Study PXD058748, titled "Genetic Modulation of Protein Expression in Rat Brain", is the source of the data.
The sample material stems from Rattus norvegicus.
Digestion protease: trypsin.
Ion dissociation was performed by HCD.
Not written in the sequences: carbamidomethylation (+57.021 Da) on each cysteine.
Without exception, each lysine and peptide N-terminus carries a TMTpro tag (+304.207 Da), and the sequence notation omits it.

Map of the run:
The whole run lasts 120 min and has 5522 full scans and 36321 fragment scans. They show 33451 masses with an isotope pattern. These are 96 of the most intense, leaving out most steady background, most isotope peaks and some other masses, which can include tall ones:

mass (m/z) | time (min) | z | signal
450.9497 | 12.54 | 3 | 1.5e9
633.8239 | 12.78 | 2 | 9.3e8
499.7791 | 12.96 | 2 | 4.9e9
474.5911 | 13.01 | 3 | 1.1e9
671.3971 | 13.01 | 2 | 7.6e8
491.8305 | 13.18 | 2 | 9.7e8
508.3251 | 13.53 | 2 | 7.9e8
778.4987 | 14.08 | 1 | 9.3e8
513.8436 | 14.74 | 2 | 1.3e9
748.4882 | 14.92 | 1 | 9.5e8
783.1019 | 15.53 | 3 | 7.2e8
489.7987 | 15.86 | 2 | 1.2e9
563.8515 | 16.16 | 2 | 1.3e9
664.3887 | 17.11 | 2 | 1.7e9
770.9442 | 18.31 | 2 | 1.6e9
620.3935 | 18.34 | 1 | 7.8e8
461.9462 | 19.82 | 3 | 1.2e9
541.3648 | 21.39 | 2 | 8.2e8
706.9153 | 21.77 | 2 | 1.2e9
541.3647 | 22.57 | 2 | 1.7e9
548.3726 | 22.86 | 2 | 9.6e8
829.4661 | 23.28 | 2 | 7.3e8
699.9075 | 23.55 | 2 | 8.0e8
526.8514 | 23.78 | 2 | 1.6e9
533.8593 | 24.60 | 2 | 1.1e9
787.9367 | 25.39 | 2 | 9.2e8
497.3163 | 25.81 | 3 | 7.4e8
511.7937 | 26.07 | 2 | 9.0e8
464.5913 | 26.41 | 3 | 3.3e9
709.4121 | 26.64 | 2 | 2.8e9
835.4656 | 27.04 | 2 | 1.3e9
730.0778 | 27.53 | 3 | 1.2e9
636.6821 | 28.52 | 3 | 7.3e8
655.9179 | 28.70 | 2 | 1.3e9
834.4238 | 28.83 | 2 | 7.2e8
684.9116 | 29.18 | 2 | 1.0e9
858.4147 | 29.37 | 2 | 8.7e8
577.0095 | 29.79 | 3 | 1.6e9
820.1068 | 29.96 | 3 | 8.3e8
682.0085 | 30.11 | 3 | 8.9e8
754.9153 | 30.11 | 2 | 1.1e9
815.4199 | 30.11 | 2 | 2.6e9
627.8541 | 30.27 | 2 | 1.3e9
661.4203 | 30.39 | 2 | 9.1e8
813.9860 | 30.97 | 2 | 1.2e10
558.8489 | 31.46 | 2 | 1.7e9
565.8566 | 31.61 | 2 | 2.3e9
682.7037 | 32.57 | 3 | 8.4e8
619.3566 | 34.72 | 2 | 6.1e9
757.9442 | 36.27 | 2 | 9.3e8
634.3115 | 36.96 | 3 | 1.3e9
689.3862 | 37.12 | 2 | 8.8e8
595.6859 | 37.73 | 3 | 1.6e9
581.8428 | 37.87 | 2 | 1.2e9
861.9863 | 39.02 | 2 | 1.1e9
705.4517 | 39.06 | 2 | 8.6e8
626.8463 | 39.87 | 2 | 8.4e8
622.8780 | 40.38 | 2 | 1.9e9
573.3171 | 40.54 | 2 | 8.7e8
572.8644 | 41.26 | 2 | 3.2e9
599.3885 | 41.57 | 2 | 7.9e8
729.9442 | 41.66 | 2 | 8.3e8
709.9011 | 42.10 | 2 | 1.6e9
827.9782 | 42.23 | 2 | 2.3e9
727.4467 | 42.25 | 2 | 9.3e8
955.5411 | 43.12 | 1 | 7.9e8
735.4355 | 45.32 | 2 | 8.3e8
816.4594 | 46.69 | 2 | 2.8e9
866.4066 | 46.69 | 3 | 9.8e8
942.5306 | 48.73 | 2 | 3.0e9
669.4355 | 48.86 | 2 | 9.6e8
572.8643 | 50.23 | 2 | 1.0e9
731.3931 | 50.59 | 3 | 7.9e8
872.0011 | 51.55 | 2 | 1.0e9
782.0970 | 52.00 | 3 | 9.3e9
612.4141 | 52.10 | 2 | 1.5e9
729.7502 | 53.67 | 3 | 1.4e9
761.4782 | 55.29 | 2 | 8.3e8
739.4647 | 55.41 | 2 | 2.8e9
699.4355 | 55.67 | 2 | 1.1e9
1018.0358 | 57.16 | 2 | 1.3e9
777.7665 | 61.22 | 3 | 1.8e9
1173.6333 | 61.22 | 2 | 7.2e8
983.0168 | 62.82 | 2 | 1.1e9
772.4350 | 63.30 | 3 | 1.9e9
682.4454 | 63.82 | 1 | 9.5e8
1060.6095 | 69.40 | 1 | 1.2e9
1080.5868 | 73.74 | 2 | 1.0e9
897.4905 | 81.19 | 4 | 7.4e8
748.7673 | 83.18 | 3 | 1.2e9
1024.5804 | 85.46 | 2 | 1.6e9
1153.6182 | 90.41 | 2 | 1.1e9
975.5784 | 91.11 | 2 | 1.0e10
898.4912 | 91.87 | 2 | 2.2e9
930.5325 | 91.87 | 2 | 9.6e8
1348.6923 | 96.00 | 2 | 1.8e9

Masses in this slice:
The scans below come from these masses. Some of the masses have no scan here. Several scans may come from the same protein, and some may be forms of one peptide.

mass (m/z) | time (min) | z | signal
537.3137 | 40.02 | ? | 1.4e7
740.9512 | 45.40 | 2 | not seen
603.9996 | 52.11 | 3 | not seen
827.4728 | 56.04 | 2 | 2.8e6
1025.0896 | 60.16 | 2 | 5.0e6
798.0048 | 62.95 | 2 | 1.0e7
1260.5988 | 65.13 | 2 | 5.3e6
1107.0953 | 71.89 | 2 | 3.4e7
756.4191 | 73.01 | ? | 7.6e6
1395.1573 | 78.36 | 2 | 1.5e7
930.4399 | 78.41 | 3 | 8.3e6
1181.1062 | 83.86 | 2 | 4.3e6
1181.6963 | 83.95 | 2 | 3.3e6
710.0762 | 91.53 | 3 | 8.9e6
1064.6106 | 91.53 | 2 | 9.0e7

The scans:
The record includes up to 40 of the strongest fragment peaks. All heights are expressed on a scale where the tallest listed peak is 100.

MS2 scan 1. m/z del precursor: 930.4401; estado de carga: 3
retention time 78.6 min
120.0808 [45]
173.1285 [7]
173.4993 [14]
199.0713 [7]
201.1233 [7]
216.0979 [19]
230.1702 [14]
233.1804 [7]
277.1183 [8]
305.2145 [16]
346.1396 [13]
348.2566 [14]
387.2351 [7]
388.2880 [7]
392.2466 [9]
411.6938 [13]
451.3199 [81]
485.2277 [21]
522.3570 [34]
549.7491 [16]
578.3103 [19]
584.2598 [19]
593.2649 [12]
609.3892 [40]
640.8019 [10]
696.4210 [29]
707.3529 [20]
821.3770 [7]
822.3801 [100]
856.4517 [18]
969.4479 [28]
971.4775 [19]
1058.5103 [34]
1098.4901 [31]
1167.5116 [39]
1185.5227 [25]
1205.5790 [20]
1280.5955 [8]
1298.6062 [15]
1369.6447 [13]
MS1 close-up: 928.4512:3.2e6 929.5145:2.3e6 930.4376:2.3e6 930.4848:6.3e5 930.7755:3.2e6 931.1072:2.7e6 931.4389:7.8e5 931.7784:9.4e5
Fragment assignments: y1+ 451.32, y2+ 522.36, y3+ 609.39, y4+ 696.42, y5+ 856.45, y6+ 971.48, y7+ 1058.51, y8+ 1205.58, b1+ 392.25, b3+ 578.31, b4+ 707.35, b5+ 822.38, b6+ 969.45, b7+ 1098.49, b8+ 1185.52, b9+ 1298.61, b10+ 1369.64, b8-H2O+ 1167.51, b9-H2O+ 1280.60, internal SL-CO 173.13, internal SL 201.12, internal SQ 216.10, internal FE 277.12, imm(F) 120.08, intact tag 305.21
Plausible peptides:
- SGEEDFESLASQFSDCSSAK (prob. 0.99)
Protein: Peptidyl-prolyl cis-trans isomerase (Pin1, B0BNL2)

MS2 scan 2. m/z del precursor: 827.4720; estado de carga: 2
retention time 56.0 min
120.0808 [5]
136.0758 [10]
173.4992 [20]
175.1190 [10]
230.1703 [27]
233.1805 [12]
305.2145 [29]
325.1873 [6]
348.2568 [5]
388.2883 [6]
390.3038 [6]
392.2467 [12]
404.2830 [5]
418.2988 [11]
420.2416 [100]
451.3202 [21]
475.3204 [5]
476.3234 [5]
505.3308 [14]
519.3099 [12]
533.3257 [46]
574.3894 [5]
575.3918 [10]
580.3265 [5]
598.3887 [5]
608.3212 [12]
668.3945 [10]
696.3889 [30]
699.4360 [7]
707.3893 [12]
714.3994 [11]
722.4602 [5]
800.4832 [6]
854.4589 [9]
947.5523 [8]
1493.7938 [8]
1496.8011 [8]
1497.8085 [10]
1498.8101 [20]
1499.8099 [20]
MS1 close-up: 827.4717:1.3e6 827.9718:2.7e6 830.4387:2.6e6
Fragment assignments: y1+ 451.32, y2+ 598.39, y3+ 699.44, y4+ 800.48, y5+ 947.55, b1+ 392.25, b3+ 608.32, b4+ 707.39, b5+ 854.46, a3+ 580.33, imm(F) 120.08, intact tag 305.21
Plausible peptides:
- SSEVFTTFK (prob. 0.99)
Protein: Taxilin alpha (Txlna, B2GV14)

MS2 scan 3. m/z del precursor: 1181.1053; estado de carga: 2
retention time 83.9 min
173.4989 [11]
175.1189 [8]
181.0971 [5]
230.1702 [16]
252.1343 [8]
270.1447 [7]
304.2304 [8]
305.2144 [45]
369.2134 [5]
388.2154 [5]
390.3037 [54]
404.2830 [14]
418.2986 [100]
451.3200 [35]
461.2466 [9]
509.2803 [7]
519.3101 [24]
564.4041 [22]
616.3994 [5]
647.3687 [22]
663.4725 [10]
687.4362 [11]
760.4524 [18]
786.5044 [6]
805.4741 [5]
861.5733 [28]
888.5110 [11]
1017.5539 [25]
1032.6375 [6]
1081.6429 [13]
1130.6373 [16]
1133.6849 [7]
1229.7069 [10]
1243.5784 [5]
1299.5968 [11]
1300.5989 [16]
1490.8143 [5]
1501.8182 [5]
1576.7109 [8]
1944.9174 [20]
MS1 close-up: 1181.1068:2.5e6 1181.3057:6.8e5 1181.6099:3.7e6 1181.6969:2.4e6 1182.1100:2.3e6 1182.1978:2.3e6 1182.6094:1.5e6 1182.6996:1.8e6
Fragment assignments: y1+ 175.12, y4+ 461.25, y12+ 1299.60, b1+ 418.30, b3+ 616.40, b4+ 687.44, b5+ 786.50, a1+ 390.30, internal PTA-H2O 252.13, internal PTA 270.14, internal PTAV 369.21, intact tag 305.21, y12+ 13C 1300.60
Plausible peptides:
- LPTAVFEGPSFGYTEQSAR (prob. 0.90)
Protein: Dystrobrevin, alpha (Dtna, A0A8I6AQU5)
Probably co-isolated: VDQIQEIVTGNPTVIK, 2+, precursor 1181.70. Ions: y1+ 451.32, b2+ 519.31, y2+ 564.40, b3+ 647.37, y3+ 663.47, b4+ 760.45, y5+ 861.57, b5+ 888.51, b6+ 1017.55, y7+ 1032.64, b7+ 1130.64, y8+ 1133.68, b8+ 1229.71, b11+ 1501.82

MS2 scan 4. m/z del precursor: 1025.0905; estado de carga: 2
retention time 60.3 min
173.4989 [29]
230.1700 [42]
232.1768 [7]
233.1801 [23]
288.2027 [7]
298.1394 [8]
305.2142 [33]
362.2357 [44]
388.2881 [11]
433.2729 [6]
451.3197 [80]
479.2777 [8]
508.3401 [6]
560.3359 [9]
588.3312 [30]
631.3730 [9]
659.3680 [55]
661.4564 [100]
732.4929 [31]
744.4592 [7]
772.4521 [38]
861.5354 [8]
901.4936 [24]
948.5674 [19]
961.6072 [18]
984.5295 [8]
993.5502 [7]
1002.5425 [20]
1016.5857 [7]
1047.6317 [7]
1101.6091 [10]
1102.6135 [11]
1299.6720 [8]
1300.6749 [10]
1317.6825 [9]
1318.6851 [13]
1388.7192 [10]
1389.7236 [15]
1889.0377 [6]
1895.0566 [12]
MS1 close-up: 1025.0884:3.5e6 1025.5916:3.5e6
Fragment assignments: y1+ 451.32, y3+ 661.46, y4+ 732.49, y5+ 861.54, y6+ 948.57, y7+ 1047.63, b1+ 362.24, b3+ 588.33, b4+ 659.37, b5+ 772.45, b6+ 901.49, b7+ 1002.54, b8+ 1101.61, b10+ 1317.68, b11+ 1388.72, b7-H2O+ 984.53, b10-H2O+ 1299.67, a3+ 560.34, a4+ 631.37, a5+ 744.46, internal PEA 298.14, intact tag 305.21, b8+ 13C 1102.61, b10-H2O+ 13C 1300.67, b10+ 13C 1318.69, b11+ 13C 1389.72
Plausible peptides:
- GPEAIETVSEAPLK (prob. 0.99)
Protein: Nuclear receptor co-repressor 2 (Ncor2, A0A0G2JU91)

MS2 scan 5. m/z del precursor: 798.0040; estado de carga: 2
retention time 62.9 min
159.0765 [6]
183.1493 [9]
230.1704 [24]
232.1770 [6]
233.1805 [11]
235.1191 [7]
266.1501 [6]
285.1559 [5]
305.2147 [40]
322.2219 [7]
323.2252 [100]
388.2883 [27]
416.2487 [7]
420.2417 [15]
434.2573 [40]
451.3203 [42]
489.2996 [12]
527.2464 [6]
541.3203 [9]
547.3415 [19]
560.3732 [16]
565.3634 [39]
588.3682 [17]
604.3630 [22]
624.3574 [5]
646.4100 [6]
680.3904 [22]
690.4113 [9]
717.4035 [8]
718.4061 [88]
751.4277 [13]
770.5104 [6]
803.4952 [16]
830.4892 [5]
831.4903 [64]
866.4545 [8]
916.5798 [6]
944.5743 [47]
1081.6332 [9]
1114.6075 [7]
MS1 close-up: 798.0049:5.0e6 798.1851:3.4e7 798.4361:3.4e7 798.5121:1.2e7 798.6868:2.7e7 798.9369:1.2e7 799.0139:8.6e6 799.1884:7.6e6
Fragment assignments: y1+ 451.32, b3+ 604.36, intact tag 305.21
Plausible peptides:
- AIDSIVIQK (prob. 0.50)
- other (prob. 0.50)
Protein: ABC-type oligopeptide transporter ABCB9 (Abcb9, Q9QYJ4), if the peptide is right

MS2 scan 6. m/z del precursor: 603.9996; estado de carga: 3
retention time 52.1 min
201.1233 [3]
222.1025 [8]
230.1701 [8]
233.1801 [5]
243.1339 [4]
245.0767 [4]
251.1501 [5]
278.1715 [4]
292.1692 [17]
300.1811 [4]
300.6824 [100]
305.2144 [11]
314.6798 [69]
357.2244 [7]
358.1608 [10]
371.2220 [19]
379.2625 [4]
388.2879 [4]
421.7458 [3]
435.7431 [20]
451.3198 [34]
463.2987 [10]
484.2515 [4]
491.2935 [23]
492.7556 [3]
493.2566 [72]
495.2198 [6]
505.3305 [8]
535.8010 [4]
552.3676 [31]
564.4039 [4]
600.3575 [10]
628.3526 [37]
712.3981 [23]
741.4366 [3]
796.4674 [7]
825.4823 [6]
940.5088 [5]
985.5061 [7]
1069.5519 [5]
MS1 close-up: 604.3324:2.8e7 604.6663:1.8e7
Fragment assignments: y1+ 451.32, y2+ 552.37, y3+ 712.40, y4+ 825.48, y5+ 940.51, y6+ 1069.55, b1+ 491.29, b2+ 628.35, b2++ 314.68, b3+ 741.44, b3++ 371.22, b4++ 435.74, b5+ 985.51, b5++ 493.26, b5-H2O++ 484.25, a1+ 463.30, a2+ 600.36, internal LE 243.13, internal ED 245.08, internal HL 251.15, internal LED 358.16, internal HLED 495.22, intact tag 305.21
Plausible peptides:
- WHLEDLCTK (prob. 0.99)
Protein: LETM1 domain containing 1 (Letmd1, B0K026)

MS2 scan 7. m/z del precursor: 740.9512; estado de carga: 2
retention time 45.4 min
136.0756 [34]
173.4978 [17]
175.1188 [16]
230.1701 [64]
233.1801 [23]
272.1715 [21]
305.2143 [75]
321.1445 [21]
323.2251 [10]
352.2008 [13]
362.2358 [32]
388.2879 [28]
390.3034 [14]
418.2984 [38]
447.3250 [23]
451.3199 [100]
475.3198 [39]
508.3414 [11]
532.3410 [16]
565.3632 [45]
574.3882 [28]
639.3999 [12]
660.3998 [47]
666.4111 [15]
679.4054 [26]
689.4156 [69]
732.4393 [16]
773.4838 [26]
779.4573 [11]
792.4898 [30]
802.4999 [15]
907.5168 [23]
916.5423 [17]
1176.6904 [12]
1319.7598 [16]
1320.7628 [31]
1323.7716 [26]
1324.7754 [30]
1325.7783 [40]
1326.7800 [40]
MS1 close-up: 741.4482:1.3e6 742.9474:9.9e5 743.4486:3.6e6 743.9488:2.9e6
Fragment assignments: y1+ 451.32, y2+ 565.36, y3+ 679.41, y4+ 792.49, y5+ 907.52, b1+ 362.24, b2+ 475.32, b3+ 574.39, b4+ 689.42, b5+ 802.50, b6+ 916.54, a2+ 447.33, p-NH3++ 732.44, intact tag 305.21
Plausible peptides:
- GLVDLNNK (prob. 0.99)
Protein: AT hook containing transcription factor 1 (Ahctf1, A0A0G2K160)

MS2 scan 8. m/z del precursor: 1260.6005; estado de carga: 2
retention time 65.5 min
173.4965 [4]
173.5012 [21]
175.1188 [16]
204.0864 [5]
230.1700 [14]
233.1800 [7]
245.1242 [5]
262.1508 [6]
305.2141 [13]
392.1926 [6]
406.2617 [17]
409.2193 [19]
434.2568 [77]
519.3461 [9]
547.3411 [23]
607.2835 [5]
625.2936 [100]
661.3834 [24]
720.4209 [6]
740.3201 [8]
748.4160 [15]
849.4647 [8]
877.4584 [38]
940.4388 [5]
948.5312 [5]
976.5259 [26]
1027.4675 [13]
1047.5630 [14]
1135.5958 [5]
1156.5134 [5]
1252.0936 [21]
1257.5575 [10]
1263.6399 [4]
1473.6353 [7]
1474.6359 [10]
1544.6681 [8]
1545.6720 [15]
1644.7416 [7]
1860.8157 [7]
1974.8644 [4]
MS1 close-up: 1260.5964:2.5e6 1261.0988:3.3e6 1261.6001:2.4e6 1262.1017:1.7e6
Fragment assignments: y1+ 175.12, y2+ 262.15, y3+ 409.22, y5+ 625.29, y6+ 740.32, y8+ 940.44, y9+ 1027.47, y10+ 1156.51, y11+ 1257.56, y13+ 1473.64, y14+ 1544.67, b1+ 434.26, b2+ 547.34, b3+ 661.38, b4+ 748.42, b5+ 877.46, b6+ 976.53, b7+ 1047.56, b9+ 1263.64, y2-NH3+ 245.12, y3-NH3+ 392.19, y5-H2O+ 607.28, a1+ 406.26, a2+ 519.35, a4+ 720.42, a5+ 849.46, a6+ 948.53, p-NH3++ 1252.09, intact tag 305.21, y13+ 13C 1474.64
Plausible peptides:
- ELNSEVASETESTVDSEFSR (prob. 0.99)
Protein: Dystrobrevin, alpha (Dtna, A0A8I6AQU5)

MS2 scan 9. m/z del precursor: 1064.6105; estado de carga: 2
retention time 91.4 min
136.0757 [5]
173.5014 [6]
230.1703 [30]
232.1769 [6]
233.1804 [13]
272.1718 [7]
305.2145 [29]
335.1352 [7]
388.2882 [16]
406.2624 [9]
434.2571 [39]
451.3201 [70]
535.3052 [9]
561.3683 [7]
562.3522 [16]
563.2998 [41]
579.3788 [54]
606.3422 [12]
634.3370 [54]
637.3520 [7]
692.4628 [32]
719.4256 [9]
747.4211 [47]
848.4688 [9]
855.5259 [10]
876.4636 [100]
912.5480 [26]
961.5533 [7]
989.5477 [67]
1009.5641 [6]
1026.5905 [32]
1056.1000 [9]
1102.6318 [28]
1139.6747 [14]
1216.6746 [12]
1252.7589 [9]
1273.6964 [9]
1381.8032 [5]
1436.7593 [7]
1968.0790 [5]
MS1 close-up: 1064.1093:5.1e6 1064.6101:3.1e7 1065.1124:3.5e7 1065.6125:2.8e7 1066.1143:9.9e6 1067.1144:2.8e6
Fragment assignments: y1+ 451.32, y2+ 579.38, y3+ 692.46, y4+ 855.53, y5+ 912.55, y6+ 1026.59, y7+ 1139.67, y8+ 1252.76, y9+ 1381.80, b1+ 434.26, b2+ 563.30, b3+ 634.34, b4+ 747.42, b5+ 876.46, b6+ 989.55, b7+ 1102.63, b8+ 1216.67, b9+ 1273.70, b10+ 1436.76, y2-H2O+ 561.37, y2-NH3+ 562.35, y6-NH3+ 1009.56, a1+ 406.26, a2+ 535.31, a3+ 606.34, a4+ 719.43, a5+ 848.47, a6+ 961.55, p-NH3++ 1056.10, internal NGY 335.14, imm(Y) 136.08, intact tag 305.21
Plausible peptides:
- EEALELINGYIQK (prob. 0.99)
Protein: Peptidyl-prolyl cis-trans isomerase (Pin1, B0BNL2)

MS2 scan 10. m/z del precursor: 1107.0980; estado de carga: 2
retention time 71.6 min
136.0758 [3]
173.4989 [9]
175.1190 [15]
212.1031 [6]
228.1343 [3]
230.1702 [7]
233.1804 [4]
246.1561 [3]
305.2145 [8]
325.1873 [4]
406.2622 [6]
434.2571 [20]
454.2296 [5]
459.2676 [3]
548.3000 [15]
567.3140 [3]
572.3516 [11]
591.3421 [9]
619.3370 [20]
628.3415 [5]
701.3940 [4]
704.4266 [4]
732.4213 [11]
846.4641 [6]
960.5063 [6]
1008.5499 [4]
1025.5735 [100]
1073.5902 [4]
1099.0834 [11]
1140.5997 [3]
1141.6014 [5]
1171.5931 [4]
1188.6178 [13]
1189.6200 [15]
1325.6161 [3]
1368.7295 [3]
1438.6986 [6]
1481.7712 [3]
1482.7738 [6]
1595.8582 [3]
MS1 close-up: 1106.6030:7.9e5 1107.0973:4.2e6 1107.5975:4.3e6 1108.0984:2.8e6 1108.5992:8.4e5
Fragment assignments: y1+ 175.12, y2+ 246.16, y4+ 459.27, y5+ 572.35, y6+ 701.39, y9+ 1025.57, y10+ 1140.60, y13+ 1481.77, b1+ 434.26, b2+ 548.30, b3+ 619.34, b4+ 732.42, b5+ 846.46, b6+ 960.51, b7+ 1073.59, b8+ 1188.62, y9-NH3+ 1008.55, b8-NH3+ 1171.59, a1+ 406.26, a3+ 591.34, a4+ 704.43, internal PN 212.10, internal LN 228.13, internal PNI 325.19, internal PNIE 454.23, internal PNIEL 567.31, intact tag 305.21, b8+ 13C 1189.62
Plausible peptides:
- ENALNNLDPNIELNVAR (prob. 0.99)
Protein: Dystrobrevin, alpha (Dtna, A0A8I6AQU5)

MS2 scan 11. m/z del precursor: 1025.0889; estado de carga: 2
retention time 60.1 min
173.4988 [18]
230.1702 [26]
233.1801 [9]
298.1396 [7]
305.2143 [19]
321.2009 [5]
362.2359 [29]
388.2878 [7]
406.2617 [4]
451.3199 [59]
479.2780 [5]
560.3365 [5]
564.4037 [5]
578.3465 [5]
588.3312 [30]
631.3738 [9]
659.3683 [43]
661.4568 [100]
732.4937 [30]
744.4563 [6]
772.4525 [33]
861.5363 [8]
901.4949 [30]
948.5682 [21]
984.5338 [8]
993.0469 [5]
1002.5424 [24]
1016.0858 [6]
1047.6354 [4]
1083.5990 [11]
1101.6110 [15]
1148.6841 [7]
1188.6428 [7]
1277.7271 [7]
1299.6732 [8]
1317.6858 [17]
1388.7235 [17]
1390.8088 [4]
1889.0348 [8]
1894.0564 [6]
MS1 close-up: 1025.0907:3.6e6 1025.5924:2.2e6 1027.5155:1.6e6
The same precursor as scan 4 and at about the same time. Shared peaks include that scan's b10+, b11+, y1+, y3+, y4+, y5+, y6+ and y7+.
Fragment assignments: y1+ 451.32, y2+ 564.40, y3+ 661.46, y4+ 732.49, y5+ 861.54, y6+ 948.57, y7+ 1047.64, y8+ 1148.68, y9+ 1277.73, y10+ 1390.81, b1+ 362.24, b3+ 588.33, b4+ 659.37, b5+ 772.45, b6+ 901.49, b7+ 1002.54, b8+ 1101.61, b9+ 1188.64, b10+ 1317.69, b11+ 1388.72, b7-H2O+ 984.53, b8-H2O+ 1083.60, b10-H2O+ 1299.67, a3+ 560.34, a4+ 631.37, a5+ 744.46, p-H2O++ 1016.09, internal PEA 298.14, intact tag 305.21
Plausible peptides:
- GPEAIETVSEAPLK (prob. 0.99)
Protein: Nuclear receptor co-repressor 2 (Ncor2, A0A0G2JU91)

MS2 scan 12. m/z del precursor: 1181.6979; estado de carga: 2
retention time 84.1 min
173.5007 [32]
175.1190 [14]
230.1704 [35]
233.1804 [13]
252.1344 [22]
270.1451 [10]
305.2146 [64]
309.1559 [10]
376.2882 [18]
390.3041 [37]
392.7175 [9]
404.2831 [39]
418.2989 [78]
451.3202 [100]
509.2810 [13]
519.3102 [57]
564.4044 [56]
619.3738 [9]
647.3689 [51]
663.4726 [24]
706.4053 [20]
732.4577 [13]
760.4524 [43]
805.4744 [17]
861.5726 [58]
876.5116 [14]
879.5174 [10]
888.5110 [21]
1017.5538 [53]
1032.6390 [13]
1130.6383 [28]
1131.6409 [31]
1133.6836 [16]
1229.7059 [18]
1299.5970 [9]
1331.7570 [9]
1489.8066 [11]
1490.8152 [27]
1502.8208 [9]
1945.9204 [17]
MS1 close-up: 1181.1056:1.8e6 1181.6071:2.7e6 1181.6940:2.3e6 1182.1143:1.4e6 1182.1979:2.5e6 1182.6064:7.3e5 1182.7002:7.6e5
Fragment assignments: y1+ 451.32, y2+ 564.40, y3+ 663.47, y5+ 861.57, y7+ 1032.64, y8+ 1133.68, b1+ 404.28, b2+ 519.31, b3+ 647.37, b4+ 760.45, b5+ 888.51, b6+ 1017.55, b7+ 1130.64, b8+ 1229.71, a1+ 376.29, a3+ 619.37, a4+ 732.46, intact tag 305.21, b7+ 13C 1131.64
Plausible peptides:
- VDQIQEIVTGNPTVIK (prob. 0.99)
Protein: IQ motif containing GTPase activating protein 1 (Iqgap1, A0A8I6AJK7)

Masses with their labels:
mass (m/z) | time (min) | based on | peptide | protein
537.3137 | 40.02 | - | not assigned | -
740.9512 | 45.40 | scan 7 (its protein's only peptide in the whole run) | GLVDLNNK | Ahctf1 (rests on one peptide)
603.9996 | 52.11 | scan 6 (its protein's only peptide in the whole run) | WHLEDLCTK | Letmd1 (rests on one peptide)
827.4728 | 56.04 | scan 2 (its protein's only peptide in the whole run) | SSEVFTTFK | Txlna (rests on one peptide)
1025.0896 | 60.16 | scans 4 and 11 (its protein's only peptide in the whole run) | GPEAIETVSEAPLK | Ncor2 (rests on one peptide)
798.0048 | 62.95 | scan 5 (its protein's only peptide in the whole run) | AIDSIVIQK (uncertain) | Abcb9, if the peptide is right (rests on one peptide)
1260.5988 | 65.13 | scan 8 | ELNSEVASETESTVDSEFSR | Dtna
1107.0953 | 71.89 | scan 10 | ENALNNLDPNIELNVAR | Dtna
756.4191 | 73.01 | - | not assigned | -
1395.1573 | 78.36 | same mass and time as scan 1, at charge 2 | SGEEDFESLASQFSDCSSAK | Pin1
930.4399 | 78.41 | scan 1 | SGEEDFESLASQFSDCSSAK | Pin1
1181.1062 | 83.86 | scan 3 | LPTAVFEGPSFGYTEQSAR | Dtna
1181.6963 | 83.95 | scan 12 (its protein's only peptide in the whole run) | VDQIQEIVTGNPTVIK | Iqgap1 (rests on one peptide)
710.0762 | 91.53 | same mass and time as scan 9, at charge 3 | EEALELINGYIQK | Pin1
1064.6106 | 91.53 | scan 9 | EEALELINGYIQK | Pin1

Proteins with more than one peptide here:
- Scans 1 and 9: 2 peptides of Peptidyl-prolyl cis-trans isomerase (Pin1, B0BNL2). These scans cover residues 85-97 and 100-119 of its 165 residues.
- Scans 3, 8 and 10: 3 peptides of Dystrobrevin, alpha (Dtna, A0A8I6AQU5). These scans cover residues 64-80, 177-195 and 631-650 of its 780 residues.